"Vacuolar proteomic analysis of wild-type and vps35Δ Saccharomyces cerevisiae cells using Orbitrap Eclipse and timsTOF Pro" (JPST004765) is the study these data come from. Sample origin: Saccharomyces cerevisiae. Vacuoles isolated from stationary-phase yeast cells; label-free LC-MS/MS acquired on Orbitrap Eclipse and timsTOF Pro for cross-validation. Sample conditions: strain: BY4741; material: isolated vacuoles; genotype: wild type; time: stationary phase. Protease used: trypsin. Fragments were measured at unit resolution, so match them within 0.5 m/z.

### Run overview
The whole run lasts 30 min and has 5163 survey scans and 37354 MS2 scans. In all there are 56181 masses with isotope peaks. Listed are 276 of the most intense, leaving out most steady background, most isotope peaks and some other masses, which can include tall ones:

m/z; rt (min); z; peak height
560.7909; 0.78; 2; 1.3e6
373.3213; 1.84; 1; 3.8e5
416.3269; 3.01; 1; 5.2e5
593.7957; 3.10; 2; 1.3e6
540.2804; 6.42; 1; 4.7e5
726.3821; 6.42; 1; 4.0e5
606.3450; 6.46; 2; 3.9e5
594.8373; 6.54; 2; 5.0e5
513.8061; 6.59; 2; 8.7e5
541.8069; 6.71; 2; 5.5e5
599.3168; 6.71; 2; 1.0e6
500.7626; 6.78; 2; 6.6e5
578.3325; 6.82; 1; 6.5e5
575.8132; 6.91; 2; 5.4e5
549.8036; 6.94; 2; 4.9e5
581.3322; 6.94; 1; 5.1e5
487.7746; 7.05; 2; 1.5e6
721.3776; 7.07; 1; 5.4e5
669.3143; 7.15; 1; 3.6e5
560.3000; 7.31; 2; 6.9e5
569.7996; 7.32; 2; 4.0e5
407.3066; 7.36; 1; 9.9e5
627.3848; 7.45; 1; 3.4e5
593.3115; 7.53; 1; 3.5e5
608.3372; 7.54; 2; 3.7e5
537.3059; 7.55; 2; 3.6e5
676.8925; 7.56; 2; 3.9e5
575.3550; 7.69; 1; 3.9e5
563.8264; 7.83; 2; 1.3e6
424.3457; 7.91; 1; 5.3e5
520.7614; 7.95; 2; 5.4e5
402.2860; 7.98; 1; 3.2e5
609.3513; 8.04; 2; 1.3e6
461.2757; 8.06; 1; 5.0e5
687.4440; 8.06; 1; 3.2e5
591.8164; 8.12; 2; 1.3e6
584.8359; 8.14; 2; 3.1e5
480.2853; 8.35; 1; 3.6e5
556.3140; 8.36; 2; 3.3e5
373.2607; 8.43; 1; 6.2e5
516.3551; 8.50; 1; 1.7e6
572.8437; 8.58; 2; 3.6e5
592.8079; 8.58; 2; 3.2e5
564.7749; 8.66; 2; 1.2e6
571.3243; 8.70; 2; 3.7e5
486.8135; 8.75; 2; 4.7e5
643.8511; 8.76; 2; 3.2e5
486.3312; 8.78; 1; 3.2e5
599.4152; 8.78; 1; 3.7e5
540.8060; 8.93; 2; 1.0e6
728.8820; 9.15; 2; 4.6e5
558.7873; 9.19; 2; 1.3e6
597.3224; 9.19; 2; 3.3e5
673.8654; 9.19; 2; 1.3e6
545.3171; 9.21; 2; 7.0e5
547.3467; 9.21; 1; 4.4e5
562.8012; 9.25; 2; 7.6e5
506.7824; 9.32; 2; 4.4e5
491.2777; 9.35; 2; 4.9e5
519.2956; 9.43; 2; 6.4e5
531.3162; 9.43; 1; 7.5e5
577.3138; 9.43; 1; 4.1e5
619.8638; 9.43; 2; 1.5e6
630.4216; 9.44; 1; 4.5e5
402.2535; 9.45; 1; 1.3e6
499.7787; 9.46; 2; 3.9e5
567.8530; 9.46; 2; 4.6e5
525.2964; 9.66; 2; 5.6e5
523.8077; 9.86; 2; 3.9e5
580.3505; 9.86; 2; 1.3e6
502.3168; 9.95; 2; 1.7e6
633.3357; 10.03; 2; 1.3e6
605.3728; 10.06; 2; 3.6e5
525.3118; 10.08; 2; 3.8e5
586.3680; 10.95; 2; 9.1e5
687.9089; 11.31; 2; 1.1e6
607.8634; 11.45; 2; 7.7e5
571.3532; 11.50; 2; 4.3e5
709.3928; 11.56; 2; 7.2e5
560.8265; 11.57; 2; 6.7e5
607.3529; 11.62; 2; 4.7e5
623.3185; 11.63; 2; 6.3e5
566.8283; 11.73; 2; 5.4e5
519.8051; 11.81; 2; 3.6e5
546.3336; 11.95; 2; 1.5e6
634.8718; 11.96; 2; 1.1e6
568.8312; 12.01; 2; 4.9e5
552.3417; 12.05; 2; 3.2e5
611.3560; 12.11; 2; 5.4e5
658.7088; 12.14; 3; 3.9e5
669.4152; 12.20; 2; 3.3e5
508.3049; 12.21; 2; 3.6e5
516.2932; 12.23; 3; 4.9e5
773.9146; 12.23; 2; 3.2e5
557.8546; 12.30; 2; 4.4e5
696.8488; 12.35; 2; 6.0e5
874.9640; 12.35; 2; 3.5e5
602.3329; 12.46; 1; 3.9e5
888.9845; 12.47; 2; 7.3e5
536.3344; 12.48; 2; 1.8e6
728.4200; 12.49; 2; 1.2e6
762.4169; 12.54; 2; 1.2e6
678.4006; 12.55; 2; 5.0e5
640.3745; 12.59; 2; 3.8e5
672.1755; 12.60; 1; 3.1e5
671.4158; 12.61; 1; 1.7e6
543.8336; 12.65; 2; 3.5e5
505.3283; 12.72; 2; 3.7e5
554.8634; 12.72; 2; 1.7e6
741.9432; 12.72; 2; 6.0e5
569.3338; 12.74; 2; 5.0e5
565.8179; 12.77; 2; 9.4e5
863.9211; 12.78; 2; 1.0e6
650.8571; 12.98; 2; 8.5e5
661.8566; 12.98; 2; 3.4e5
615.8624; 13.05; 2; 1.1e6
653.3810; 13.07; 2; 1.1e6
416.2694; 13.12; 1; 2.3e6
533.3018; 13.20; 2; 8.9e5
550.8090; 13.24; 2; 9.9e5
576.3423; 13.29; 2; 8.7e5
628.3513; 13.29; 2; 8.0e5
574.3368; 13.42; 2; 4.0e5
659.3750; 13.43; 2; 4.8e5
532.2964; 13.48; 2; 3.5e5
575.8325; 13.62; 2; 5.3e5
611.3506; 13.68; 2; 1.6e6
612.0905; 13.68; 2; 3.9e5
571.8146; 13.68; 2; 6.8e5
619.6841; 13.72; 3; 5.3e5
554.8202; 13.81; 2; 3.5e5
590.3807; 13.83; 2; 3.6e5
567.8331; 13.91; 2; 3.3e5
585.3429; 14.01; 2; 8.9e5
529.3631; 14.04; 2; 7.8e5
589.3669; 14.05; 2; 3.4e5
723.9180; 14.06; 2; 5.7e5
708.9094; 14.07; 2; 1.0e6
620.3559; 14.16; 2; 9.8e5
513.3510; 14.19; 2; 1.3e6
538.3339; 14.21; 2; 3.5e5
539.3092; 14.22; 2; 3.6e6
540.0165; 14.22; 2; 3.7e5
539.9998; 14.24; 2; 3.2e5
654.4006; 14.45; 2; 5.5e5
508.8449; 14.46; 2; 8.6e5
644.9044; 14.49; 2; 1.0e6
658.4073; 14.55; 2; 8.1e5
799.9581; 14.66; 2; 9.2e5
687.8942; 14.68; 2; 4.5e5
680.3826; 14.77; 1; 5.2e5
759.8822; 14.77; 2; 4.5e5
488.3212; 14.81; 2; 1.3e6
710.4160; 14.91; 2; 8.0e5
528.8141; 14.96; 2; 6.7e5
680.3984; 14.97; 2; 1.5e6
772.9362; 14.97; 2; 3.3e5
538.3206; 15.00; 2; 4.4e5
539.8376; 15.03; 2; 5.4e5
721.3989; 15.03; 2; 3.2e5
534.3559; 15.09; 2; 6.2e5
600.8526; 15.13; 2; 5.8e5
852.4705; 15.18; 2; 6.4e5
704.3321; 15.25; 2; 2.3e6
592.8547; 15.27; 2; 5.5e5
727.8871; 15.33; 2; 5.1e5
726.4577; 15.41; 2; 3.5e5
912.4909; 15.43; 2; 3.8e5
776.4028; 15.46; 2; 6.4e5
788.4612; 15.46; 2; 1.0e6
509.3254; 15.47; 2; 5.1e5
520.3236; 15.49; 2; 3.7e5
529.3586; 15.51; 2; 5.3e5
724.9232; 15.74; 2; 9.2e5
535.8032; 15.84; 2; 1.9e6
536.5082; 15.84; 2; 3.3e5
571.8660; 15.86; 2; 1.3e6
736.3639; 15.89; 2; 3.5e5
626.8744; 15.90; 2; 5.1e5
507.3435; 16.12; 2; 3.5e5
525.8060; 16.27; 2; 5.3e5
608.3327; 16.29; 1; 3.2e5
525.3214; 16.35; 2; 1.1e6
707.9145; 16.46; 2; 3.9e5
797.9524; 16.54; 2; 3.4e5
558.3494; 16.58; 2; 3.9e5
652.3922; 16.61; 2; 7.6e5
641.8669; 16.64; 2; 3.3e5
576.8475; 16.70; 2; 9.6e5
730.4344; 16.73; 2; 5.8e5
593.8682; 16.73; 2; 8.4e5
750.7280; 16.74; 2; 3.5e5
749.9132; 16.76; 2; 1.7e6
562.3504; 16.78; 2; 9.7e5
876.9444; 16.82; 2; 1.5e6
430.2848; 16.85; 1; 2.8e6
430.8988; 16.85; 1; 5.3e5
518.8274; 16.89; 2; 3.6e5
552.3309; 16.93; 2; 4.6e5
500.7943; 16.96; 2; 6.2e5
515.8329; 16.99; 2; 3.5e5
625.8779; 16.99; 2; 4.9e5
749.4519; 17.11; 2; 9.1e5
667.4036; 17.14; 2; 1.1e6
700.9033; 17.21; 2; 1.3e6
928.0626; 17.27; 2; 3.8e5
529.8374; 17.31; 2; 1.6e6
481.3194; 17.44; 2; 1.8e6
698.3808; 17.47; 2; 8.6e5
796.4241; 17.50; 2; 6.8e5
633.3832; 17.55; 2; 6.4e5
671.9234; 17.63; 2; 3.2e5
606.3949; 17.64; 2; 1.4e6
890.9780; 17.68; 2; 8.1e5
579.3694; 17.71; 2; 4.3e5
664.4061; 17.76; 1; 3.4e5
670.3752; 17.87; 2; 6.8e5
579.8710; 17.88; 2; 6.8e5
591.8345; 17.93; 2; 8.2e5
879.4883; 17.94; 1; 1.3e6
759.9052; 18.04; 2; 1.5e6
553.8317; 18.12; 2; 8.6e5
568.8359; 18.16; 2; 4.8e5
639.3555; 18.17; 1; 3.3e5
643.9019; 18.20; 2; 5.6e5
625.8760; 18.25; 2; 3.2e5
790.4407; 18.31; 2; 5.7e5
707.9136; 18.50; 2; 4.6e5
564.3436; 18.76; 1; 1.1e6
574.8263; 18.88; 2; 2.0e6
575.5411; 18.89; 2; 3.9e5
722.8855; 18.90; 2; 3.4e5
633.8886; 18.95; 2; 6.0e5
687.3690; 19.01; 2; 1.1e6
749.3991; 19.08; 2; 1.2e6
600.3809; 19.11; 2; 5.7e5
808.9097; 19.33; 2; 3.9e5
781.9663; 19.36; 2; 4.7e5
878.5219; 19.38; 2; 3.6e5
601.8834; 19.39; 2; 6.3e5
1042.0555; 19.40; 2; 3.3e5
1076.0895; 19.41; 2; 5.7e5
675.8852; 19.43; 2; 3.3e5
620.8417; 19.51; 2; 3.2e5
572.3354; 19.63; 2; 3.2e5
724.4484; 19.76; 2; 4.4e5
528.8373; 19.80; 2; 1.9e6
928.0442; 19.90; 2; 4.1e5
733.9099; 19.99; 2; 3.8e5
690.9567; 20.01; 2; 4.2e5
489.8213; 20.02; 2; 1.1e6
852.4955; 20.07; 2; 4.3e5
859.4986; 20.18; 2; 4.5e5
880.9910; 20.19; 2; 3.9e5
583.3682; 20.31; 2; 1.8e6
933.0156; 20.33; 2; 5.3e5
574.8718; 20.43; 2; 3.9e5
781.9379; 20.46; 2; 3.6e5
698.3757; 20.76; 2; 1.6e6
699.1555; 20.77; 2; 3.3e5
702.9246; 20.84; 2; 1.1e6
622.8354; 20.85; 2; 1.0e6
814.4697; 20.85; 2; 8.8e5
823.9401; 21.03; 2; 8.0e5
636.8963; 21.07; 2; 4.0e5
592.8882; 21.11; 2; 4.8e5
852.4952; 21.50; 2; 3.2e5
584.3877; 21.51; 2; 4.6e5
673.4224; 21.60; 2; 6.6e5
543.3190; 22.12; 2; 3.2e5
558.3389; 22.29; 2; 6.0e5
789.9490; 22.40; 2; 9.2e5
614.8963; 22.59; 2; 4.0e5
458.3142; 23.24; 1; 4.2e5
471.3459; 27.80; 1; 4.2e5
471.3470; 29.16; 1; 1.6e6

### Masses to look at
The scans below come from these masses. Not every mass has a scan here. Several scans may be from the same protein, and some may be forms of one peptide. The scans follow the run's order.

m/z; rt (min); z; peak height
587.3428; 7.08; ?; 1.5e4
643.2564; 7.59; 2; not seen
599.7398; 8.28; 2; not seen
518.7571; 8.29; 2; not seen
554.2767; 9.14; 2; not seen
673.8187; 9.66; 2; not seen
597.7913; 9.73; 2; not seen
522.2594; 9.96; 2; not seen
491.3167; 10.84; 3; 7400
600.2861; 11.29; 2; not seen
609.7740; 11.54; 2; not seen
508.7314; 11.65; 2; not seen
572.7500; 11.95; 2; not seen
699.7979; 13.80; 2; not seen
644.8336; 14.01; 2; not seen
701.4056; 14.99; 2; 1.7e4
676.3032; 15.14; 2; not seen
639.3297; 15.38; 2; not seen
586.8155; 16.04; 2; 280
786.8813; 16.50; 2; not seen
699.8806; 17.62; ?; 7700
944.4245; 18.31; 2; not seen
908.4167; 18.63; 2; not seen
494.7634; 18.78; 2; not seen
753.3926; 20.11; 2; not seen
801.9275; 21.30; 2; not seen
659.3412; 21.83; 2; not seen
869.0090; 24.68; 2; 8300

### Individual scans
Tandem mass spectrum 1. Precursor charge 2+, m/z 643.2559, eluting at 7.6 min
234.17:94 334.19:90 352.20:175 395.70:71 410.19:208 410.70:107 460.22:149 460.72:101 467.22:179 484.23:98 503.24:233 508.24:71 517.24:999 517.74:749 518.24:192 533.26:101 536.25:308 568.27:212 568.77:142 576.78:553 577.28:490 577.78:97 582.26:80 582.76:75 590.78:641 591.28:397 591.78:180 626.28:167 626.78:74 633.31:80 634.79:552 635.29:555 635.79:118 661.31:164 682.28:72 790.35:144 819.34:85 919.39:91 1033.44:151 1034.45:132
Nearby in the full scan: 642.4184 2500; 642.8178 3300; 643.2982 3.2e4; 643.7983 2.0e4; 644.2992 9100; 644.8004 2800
Matched peaks: 819.34: y7, 410.19: y7^2, 536.25: y9^2, 352.20: b3, 467.22: b4, 661.31: b6, 790.35: b7, 395.70: b7^2, 919.39: b8, 460.22: b8^2, 1033.44: b9, 517.24: b9^2, 590.78: b10^2, 576.78: y10-H2O^2, 334.19: b3-H2O, 508.24: b9-H2O^2, 633.31: a6
Possible identities:
- DVHDGHEENFS (confidence 99%)
From: V-type proton ATPase subunit B (VMA2, P16140)

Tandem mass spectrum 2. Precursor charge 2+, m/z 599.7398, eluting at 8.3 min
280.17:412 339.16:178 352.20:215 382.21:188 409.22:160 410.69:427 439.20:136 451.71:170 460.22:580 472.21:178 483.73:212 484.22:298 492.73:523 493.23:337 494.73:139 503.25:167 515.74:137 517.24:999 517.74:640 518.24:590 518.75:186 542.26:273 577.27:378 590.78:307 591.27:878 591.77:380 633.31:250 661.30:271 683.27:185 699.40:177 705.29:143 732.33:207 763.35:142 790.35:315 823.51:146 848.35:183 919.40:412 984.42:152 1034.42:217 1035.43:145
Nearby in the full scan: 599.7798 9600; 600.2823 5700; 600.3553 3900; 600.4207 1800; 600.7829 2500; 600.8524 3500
Compared with scan 1, the neutral mass is about 87.03 Da lighter. The peaks in common include that scan's b3, b6, b7, b8, b8^2 and b9^2. Moved by the same mass, divided by the ion's charge: that scan's y7 to 732.33 (y6 here), y9^2 to 492.73 (y8^2 here).
Matched peaks: 280.17: y2, 409.22: y3, 732.33: y6, 984.42: y8, 492.73: y8^2, 542.26: y9^2, 352.20: b3, 661.30: b6, 790.35: b7, 919.40: b8, 460.22: b8^2, 517.24: b9^2, 483.73: y8-H2O^2, 439.20: a4, 633.31: a6, 590.78: prec-H2O^2
Possible identities:
- DVHDGHEENF (confidence 99%)
From: V-type proton ATPase subunit B (VMA2, P16140)

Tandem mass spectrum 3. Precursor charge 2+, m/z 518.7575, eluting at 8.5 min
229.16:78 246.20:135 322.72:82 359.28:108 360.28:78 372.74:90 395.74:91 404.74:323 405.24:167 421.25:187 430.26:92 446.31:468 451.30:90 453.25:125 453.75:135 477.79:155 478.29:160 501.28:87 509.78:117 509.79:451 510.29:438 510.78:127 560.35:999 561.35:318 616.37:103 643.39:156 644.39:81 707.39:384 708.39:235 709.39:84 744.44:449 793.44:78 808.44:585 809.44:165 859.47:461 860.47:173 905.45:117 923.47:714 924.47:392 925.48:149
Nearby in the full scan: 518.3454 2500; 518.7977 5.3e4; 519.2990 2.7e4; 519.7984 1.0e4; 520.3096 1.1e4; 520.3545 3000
Matched peaks: 246.20: y2, 359.28: y3, 446.31: y4, 560.35: y5, 707.39: y6, 808.44: y7, 404.74: y7^2, 923.47: y8, 905.45: y8-H2O, 453.25: y8-H2O^2, 509.79: prec-H2O^2, 561.35: y5 iso1, 809.44: y7 iso1, 924.47: y8 iso1
Possible identities:
- IDTM[+15.9949]NSIAR (confidence 99%)
From: V-type proton ATPase subunit B (VMA2, P16140)

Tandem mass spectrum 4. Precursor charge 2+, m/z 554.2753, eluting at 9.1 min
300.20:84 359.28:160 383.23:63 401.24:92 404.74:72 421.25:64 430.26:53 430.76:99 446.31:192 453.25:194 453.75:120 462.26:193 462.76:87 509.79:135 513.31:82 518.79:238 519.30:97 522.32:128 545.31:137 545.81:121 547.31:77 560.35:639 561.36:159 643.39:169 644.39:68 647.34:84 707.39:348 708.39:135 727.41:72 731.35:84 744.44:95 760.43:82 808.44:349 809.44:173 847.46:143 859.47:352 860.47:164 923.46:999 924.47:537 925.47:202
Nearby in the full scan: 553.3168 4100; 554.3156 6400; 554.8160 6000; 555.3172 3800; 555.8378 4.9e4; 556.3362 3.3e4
Against scan 3, this peptide measures about 71.04 Da heavier. Shared peaks include scan 3's y3, y4, y5, y6, y7, y7^2 and y8.
Matched peaks: 359.28: y3, 446.31: y4, 560.35: y5, 707.39: y6, 808.44: y7, 404.74: y7^2, 923.46: y8, 462.26: y8^2, 518.79: y9^2, 300.20: b3, 401.24: b4, 383.23: b4-H2O, 731.35: b7-H2O, 545.31: prec-H2O^2, 561.36: y5 iso1, 708.39: y6 iso1, 809.44: y7 iso1, 924.47: y8 iso1
Possible identities:
- AIDTM[+15.9949]NSIAR (confidence 99%)
From: V-type proton ATPase subunit B (VMA2, P16140)

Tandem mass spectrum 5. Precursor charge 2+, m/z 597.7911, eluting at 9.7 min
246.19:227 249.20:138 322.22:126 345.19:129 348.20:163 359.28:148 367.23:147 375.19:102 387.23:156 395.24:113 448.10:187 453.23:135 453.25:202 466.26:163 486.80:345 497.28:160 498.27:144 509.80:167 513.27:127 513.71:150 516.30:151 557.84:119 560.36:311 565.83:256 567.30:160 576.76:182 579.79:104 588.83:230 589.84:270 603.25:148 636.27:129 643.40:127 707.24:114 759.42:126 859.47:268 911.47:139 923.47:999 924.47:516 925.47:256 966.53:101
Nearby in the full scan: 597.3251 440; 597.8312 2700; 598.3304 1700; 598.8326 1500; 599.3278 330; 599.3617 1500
Against scan 4, this peptide measures about 87.03 Da heavier. Shared peaks include that scan's y3, y5, y6 and y8. Shifted by that mass: that scan's b3 to 387.23 (b4 here).
Matched peaks: 246.19: y2, 359.28: y3, 560.36: y5, 707.24: y6, 923.47: y8, 387.23: b4, 588.83: prec-H2O^2, 924.47: y8 iso1
Possible identities:
- SAIDTM[+15.9949]NSIAR (confidence 99%)
From: V-type proton ATPase subunit B (VMA2, P16140)

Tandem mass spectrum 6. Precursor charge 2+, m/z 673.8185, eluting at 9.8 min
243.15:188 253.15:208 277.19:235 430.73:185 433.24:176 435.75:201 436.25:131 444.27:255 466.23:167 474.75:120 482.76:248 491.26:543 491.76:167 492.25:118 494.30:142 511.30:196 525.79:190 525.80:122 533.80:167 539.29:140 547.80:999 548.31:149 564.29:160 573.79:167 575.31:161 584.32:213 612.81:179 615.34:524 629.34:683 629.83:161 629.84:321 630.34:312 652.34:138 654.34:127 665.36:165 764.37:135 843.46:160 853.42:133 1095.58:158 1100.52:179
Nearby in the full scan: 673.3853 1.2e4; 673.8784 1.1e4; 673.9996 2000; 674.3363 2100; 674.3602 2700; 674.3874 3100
Matched peaks: 253.15: y2, 494.30: y4, 652.34: b6, 853.42: b8, 491.26: b9^2, 547.80: b10^2, 629.34: b11^2
Possible identities:
- KDHGDVSNQLYA (confidence 80%)
- something else (confidence 20%)
From: V-type proton ATPase subunit B (VMA2, P16140), if the peptide is right

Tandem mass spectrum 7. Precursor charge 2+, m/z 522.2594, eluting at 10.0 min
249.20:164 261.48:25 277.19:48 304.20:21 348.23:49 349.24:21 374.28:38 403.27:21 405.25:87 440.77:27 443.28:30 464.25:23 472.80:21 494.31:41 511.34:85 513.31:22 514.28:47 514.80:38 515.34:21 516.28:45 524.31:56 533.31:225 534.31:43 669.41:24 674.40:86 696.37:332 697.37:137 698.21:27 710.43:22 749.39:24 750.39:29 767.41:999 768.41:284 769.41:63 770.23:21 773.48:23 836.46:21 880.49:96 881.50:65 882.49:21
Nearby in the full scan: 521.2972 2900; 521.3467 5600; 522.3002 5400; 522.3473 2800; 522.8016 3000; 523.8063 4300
Matched peaks: 304.20: y2, 405.25: y3, 533.31: y4, 696.37: y5, 767.41: y6, 880.49: y7, 440.77: y7^2, 277.19: b2, 348.23: b3, 511.34: b4, 516.28: y4-NH3, 749.39: y6-H2O, 750.39: y6-NH3, 249.20: a2, 513.31: prec-H2O^2, 534.31: y4 iso1, 697.37: y5 iso1, 768.41: y6 iso1, 881.50: y7 iso1
Possible identities:
- YLAYQTER (confidence 99%)
From: V-type proton ATPase subunit B (VMA2, P16140)

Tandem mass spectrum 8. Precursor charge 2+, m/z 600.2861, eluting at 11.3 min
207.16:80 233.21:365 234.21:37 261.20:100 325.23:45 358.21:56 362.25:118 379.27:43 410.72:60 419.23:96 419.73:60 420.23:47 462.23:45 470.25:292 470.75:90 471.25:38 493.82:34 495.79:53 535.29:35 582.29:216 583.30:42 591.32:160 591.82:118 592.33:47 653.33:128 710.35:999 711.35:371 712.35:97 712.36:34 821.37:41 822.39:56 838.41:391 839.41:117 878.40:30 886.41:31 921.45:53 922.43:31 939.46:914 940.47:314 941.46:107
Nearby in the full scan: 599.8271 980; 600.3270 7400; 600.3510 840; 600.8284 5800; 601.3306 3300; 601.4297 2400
Matched peaks: 419.23: y3, 582.29: y4, 653.33: y5, 710.35: y6, 838.41: y7, 419.73: y7^2, 939.46: y8, 470.25: y8^2, 261.20: b2, 362.25: b3, 821.37: y7-NH3, 410.72: y7-H2O^2, 921.45: y8-H2O, 233.21: a2, 462.23: a4, 591.32: prec-H2O^2, 583.30: y4 iso1, 711.35: y6 iso1, 839.41: y7 iso1, 940.47: y8 iso1
Possible identities:
- FITQGAYEDR (confidence 99%)
From: V-type proton ATPase subunit B (VMA2, P16140)

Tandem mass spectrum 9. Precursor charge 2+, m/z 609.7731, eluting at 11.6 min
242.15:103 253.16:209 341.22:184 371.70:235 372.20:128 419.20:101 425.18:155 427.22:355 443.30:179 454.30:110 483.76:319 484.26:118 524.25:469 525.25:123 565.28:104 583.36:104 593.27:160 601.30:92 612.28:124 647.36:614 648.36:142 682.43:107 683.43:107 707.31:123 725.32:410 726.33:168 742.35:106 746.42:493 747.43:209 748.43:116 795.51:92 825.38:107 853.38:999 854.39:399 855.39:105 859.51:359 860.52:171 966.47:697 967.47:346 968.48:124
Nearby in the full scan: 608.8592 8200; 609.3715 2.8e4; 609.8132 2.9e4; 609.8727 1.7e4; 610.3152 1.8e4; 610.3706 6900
Matched peaks: 966.47: y9, 425.18: b4, 524.25: b5, 725.32: b7, 853.38: b8, 427.22: b8^2, 483.76: b9^2, 565.28: b10^2, 593.27: b6-H2O, 707.31: b7-H2O, 825.38: a8, 253.16: y2 or b2, 525.25: b5 iso1, 726.33: b7 iso1, 854.39: b8 iso1, 967.47: y9 iso1
Possible identities:
- DHGDVSNQLYA (confidence 99%)
From: V-type proton ATPase subunit B (VMA2, P16140)

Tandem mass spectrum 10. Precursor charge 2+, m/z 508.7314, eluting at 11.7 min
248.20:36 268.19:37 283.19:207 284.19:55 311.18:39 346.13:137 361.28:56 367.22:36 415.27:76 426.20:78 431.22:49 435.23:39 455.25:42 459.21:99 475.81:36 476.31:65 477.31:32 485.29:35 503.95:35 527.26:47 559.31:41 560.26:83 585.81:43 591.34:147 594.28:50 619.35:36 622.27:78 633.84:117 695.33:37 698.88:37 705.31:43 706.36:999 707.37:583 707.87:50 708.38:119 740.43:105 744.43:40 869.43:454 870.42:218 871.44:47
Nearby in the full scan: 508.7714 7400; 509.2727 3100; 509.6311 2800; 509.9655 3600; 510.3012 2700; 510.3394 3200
Matched peaks: 248.20: y2, 361.28: y3, 476.31: y4, 591.34: y5, 706.36: y6, 869.43: y7, 435.23: y7^2, 311.18: b2, 426.20: b3, 870.42: b7, 459.21: y4-NH3, 283.19: a2, 707.37: y6 iso1, 871.44: b7 iso1
Possible identities:
- FYDDDITK (confidence 99%)
From: Protein NSG1 (NSG1, P38837)

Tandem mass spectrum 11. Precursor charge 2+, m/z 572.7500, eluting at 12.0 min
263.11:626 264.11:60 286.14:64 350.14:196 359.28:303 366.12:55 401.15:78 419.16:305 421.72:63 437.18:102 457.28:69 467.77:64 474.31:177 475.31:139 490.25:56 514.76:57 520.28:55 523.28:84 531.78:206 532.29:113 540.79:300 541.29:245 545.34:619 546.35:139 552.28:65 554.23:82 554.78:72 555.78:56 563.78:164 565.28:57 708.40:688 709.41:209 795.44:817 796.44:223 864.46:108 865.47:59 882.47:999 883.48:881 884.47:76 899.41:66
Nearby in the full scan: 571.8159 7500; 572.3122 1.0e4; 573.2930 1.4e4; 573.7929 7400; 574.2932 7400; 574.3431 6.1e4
Matched peaks: 359.28: y3, 474.31: y4, 545.34: y5, 708.40: y6, 795.44: y7, 882.47: y8, 263.11: b2, 350.14: b3, 437.18: b4, 457.28: y4-NH3, 864.46: y8-H2O, 419.16: b4-H2O, 563.78: prec-H2O^2, 546.35: y5 iso1, 709.41: y6 iso1, 796.44: y7 iso1
Possible identities:
- DM[+15.9949]SSYADALR (confidence 99%)
From: V-type proton ATPase subunit B (VMA2, P16140)

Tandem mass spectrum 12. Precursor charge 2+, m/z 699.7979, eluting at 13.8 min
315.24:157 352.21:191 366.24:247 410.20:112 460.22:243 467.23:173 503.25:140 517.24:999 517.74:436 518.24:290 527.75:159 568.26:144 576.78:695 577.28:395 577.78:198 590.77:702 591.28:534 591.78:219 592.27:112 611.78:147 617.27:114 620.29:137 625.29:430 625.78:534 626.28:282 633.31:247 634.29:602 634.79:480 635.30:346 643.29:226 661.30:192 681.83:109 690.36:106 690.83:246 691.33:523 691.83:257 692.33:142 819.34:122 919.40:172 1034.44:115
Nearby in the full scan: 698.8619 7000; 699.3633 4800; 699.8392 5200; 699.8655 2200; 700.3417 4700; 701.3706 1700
Against scan 1, the neutral mass is about 113.08 Da heavier. The peaks in common include that scan's b3, b4, b6, b8, b8^2, b9^2 and b10^2.
Matched peaks: 366.24: y3, 352.21: b3, 467.23: b4, 661.30: b6, 919.40: b8, 460.22: b8^2, 517.24: b9^2, 590.77: b10^2, 634.29: b11^2, 643.29: b6-H2O, 633.31: a6 or y11-H2O^2, 690.83: prec-H2O^2
Possible identities:
- DVHDGHEENFSI (confidence 99%)
From: V-type proton ATPase subunit B (VMA2, P16140)

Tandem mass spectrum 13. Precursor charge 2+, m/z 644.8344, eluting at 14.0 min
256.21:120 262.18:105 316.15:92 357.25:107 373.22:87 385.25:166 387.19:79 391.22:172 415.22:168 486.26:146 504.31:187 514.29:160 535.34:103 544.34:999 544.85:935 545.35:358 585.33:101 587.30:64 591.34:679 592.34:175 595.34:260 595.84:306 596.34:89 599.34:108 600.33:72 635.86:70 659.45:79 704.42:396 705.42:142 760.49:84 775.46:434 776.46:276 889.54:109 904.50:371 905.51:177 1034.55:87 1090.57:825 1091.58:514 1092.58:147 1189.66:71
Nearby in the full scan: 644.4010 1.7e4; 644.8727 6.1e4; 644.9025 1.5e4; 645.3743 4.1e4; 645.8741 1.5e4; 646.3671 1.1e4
Matched peaks: 262.18: y2, 391.22: y3, 504.31: y4, 591.34: y5, 704.42: y6, 775.46: y7, 904.50: y8, 1090.57: y10, 1189.66: y11, 595.34: y11^2, 256.21: b3, 385.25: b4, 514.29: b5, 585.33: b6, 373.22: y3-H2O, 357.25: a4, 486.26: a5 or y4-H2O, 635.86: prec-H2O^2, 592.34: y5 iso1, 705.42: y6 iso1, 776.46: y7 iso1, 905.51: y8 iso1, 1091.58: y10 iso1
Possible identities:
- VVGEEALSIEDK (confidence 99%)
From: V-type proton ATPase subunit B (VMA2, P16140)

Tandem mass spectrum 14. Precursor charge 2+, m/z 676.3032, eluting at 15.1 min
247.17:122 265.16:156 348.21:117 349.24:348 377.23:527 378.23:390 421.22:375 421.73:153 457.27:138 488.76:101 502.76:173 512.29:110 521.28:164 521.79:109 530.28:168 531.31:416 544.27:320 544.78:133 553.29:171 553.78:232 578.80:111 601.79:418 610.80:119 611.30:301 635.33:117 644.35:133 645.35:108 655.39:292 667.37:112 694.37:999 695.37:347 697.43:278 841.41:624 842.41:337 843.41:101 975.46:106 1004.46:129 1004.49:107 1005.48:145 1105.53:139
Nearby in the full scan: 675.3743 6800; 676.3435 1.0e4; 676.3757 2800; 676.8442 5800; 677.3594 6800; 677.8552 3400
Matched peaks: 247.17: y2, 348.21: y3, 975.46: y8, 377.23: b3, 531.31: b5, 694.37: b6, 841.41: b7, 421.22: b7^2, 1004.46: b8, 502.76: b8^2, 1105.53: b9, 553.29: b9^2, 610.80: b10^2, 457.27: b4-NH3, 349.24: a3, 667.37: prec-H2O^2, 695.37: b6 iso1, 842.41: b7 iso1
Possible identities:
- RGYPGYM[+15.9949]YTDL (confidence 99%)
From: V-type proton ATPase subunit B (VMA2, P16140)

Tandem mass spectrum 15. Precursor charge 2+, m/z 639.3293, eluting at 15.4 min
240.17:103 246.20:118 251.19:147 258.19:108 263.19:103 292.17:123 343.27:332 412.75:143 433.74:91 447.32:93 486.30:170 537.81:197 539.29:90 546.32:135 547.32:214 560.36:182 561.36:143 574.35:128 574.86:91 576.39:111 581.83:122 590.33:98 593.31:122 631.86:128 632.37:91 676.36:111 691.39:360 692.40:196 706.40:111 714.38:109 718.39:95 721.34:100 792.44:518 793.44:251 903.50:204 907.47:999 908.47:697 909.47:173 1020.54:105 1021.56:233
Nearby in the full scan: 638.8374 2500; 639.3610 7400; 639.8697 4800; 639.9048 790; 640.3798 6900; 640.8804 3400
Matched peaks: 246.20: y2, 560.36: y5, 691.39: y6, 792.44: y7, 907.47: y8, 1020.54: y9, 546.32: y10^2, 258.19: b3, 486.30: b5, 718.39: b7, 240.17: b3-H2O, 343.27: a4, 692.40: y6 iso1, 793.44: y7 iso1, 908.47: y8 iso1
Possible identities:
- VSAIDTMNSIAR (confidence 99%)
From: V-type proton ATPase subunit B (VMA2, P16140)

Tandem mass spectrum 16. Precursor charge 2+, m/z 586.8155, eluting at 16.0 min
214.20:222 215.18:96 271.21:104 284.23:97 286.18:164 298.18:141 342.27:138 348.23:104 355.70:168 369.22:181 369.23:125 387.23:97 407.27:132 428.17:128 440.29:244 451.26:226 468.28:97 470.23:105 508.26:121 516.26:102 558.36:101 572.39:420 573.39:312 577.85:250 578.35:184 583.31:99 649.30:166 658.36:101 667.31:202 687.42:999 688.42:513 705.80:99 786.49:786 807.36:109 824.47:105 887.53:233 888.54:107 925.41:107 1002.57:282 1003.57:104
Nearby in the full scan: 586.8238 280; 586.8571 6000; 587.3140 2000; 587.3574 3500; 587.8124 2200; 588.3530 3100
Matched peaks: 572.39: y5, 687.42: y6, 786.49: y7, 887.53: y8, 1002.57: y9, 558.36: y10^2, 286.18: b3, 387.23: b4, 658.36: b7, 271.21: y2-NH3, 369.22: b4-H2O, 468.28: b5-H2O, 583.31: b6-H2O, 577.85: prec-H2O^2, 688.42: y6 iso1, 888.54: y8 iso1, 1003.57: y9 iso1
Possible identities:
- GIDTVDGNLLR (confidence 99%)
From: Non-SCF-type F-box protein ROY1 (ROY1, Q04847)

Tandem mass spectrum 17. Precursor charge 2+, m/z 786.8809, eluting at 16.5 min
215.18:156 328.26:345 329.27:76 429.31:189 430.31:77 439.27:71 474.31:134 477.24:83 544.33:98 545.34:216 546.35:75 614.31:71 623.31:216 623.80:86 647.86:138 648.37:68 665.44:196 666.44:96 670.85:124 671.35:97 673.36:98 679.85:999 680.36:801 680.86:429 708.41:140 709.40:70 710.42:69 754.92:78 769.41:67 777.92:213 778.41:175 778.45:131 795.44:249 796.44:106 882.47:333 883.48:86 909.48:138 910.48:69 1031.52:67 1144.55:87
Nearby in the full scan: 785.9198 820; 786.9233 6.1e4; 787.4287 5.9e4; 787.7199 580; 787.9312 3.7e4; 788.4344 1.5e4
Relative to scan 11, this peptide measures about 428.26 Da heavier. Shared peaks include scan 11's y4, y5, y6, y7 and y8.
Matched peaks: 474.31: y4, 545.34: y5, 708.41: y6, 795.44: y7, 882.47: y8, 1144.55: y10, 623.31: y11^2, 679.85: y12^2, 215.18: b2, 328.26: b3, 429.31: b4, 544.33: b5, 614.31: y11-H2O^2, 670.85: y12-H2O^2, 673.36: b6-H2O, 777.92: prec-H2O^2, 546.35: y5 iso1, 709.40: y6 iso1, 796.44: y7 iso1, 883.48: y8 iso1
Possible identities:
- TILTDM[+15.9949]SSYADALR (confidence 99%)
From: V-type proton ATPase subunit B (VMA2, P16140)

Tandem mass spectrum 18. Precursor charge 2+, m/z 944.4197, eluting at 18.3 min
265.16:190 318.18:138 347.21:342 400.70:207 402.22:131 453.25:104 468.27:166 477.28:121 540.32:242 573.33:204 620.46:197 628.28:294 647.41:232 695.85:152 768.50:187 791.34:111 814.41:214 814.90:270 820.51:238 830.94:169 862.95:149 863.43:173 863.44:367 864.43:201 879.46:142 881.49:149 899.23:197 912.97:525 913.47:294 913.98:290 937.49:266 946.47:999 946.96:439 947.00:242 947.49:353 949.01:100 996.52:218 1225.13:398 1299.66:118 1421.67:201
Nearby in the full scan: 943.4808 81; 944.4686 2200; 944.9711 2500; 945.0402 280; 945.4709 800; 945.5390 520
Matched peaks: 768.50: y6, 881.49: y7, 996.52: y8, 814.41: y13^2, 862.95: y14^2, 318.18: b3, 628.28: b5, 791.34: b6, 1421.67: b12, 540.32: y9-H2O^2, 453.25: a4
Possible identities:
- YPGYM[+15.9949]YTDLSTIYER (confidence 90%)
From: V-type proton ATPase subunit B (VMA2, P16140)

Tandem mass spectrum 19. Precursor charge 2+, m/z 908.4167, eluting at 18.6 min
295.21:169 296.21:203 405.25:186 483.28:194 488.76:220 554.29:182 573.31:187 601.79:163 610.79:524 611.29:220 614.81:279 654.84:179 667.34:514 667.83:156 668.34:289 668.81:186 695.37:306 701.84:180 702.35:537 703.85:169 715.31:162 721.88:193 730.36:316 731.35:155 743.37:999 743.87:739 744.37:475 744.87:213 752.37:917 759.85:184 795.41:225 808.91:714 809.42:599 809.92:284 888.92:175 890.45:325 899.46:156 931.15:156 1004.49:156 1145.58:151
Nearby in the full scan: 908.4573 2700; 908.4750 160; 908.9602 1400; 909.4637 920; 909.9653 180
Matched peaks: no ion series assigned
Possible identities: no confident match

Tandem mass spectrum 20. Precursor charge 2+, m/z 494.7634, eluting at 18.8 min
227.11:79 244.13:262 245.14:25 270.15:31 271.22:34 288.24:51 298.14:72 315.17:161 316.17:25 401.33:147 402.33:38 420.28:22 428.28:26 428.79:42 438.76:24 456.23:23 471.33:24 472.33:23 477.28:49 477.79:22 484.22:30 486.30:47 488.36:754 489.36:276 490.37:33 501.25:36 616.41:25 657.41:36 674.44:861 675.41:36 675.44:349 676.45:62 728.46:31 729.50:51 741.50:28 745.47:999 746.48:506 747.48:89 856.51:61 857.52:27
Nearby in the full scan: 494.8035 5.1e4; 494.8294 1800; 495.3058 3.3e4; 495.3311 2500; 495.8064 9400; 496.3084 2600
Matched peaks: 288.24: y2, 401.33: y3, 488.36: y4, 674.44: y5, 745.47: y6, 244.13: b2, 315.17: b3, 501.25: b4, 270.15: y2-H2O, 271.22: y2-NH3, 471.33: y4-NH3, 657.41: y5-NH3, 728.46: y6-NH3, 856.51: y7-NH3, 227.11: b2-NH3, 298.14: b3-NH3, 484.22: b4-NH3, 402.33: y3 iso1, 489.36: y4 iso1, 675.41: y5 iso1, 746.48: y6 iso1, 857.52: y7-NH3 iso1
Possible identities:
- DQAWSLLR (confidence 99%)
From: V-type proton ATPase subunit B (VMA2, P16140)

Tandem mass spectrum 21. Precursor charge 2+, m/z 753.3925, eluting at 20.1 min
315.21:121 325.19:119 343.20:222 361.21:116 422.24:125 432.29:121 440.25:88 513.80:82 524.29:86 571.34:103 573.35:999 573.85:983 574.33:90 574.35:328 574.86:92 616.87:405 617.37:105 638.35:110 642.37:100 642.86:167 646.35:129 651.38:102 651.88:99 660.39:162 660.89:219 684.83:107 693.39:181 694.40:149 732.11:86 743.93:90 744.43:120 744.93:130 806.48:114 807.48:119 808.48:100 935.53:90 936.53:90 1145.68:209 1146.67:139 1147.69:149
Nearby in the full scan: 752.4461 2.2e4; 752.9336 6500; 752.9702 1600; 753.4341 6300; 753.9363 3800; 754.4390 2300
Matched peaks: 432.29: y4, 693.39: y6, 806.48: y7, 935.53: y8, 1145.68: y10, 573.35: y10^2, 616.87: y11^2, 660.39: y12^2, 361.21: b4, 571.34: b6, 343.20: b4-H2O, 440.25: b5-H2O, 744.43: prec-H2O^2, 1146.67: y10 iso1
Possible identities:
- SVSSPIELNFDAVK (confidence 99%)
From: Cytochrome b-c1 complex subunit 2, mitochondrial (QCR2, P07257)

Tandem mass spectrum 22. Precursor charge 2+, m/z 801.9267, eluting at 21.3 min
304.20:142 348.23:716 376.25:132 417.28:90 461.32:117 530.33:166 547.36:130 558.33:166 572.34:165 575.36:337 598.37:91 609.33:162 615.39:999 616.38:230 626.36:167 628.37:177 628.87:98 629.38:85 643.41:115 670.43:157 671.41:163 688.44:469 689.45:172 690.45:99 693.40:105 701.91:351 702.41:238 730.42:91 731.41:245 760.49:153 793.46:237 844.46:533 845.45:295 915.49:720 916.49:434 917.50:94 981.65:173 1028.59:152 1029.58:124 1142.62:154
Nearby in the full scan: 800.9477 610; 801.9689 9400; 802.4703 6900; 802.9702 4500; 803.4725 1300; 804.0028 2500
Matched peaks: 304.20: y2, 417.28: y3, 615.39: y5, 730.42: y6, 844.46: y7, 915.49: y8, 1028.59: y9, 1142.62: y10, 628.37: y11^2, 701.91: y12^2, 348.23: b3, 461.32: b4, 575.36: b5, 688.44: b6, 598.37: y5-NH3, 558.33: b5-NH3, 670.43: b6-H2O, 671.41: b6-NH3, 547.36: a5, 616.38: y5 iso1, 689.45: b6 iso1, 845.45: y7 iso1, 916.49: y8 iso1, 1029.58: y9 iso1
Possible identities:
- SLFLNLANDPTIER (confidence 99%)
From: V-type proton ATPase subunit B (VMA2, P16140)

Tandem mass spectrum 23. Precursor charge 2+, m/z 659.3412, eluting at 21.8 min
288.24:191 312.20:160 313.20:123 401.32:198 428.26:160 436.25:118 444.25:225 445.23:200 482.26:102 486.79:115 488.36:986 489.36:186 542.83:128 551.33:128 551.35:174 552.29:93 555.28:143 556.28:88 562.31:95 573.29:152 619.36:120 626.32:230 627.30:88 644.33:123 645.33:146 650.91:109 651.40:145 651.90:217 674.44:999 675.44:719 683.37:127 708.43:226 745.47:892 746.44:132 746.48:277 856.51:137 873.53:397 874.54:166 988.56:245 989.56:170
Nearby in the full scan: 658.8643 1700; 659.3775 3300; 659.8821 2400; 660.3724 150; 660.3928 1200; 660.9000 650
Against scan 20, this peptide measures about 329.16 Da heavier. The peaks in common include that scan's y2, y3, y4, y5 and y6. Moved by the same mass: that scan's b2 to 573.29 (b5 here), b3 to 644.33 (b6 here).
Matched peaks: 288.24: y2, 401.32: y3, 488.36: y4, 674.44: y5, 745.47: y6, 873.53: y7, 988.56: y8, 551.35: y9^2, 445.23: b4, 573.29: b5, 644.33: b6, 856.51: y7-NH3, 312.20: b3-H2O, 555.28: b5-H2O, 626.32: b6-H2O, 489.36: y4 iso1, 746.44: y6 iso1, 874.54: y7 iso1, 989.56: y8 iso1
Possible identities:
- ESLDQAWSLLR (confidence 99%)
From: V-type proton ATPase subunit B (VMA2, P16140)

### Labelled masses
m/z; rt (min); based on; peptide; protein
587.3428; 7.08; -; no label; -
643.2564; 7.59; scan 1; DVHDGHEENFS; VMA2
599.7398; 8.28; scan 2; DVHDGHEENF; VMA2
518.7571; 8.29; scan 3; IDTM[+15.9949]NSIAR; VMA2
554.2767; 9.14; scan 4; AIDTM[+15.9949]NSIAR; VMA2
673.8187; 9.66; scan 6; KDHGDVSNQLYA (uncertain); VMA2, if the peptide is right
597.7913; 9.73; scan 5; SAIDTM[+15.9949]NSIAR; VMA2
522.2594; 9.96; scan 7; YLAYQTER; VMA2
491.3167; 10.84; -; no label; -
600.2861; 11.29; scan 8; FITQGAYEDR; VMA2
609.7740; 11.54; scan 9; DHGDVSNQLYA; VMA2
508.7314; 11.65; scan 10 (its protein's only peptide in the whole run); FYDDDITK; NSG1 (rests on one peptide)
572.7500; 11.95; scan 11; DM[+15.9949]SSYADALR; VMA2
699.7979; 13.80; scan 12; DVHDGHEENFSI; VMA2
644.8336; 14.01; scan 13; VVGEEALSIEDK; VMA2
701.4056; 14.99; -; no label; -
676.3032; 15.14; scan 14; RGYPGYM[+15.9949]YTDL; VMA2
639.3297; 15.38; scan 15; VSAIDTMNSIAR; VMA2
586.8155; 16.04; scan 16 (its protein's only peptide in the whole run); GIDTVDGNLLR; ROY1 (rests on one peptide)
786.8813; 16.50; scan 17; TILTDM[+15.9949]SSYADALR; VMA2
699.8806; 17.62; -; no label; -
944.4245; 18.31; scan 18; YPGYM[+15.9949]YTDLSTIYER; VMA2
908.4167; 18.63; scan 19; no label; -
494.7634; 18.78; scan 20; DQAWSLLR; VMA2
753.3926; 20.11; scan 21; SVSSPIELNFDAVK; QCR2
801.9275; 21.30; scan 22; SLFLNLANDPTIER; VMA2
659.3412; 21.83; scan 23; ESLDQAWSLLR; VMA2
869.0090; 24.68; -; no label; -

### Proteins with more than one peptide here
- Scans 1, 2, 3, 4, 5, 7, 8, 9, 11, 12, 13, 14, 15, 17, 18, 20, 22 and 23: 18 peptides of V-type proton ATPase subunit B (VMA2, P16140). These scans cover residues 155-166, 199-210, 239-252, 265-272, 276-289, 302-318, 395-405, 419-430, 443-452 and 456-466 of its 517 residues. Scan 6 may belong here too.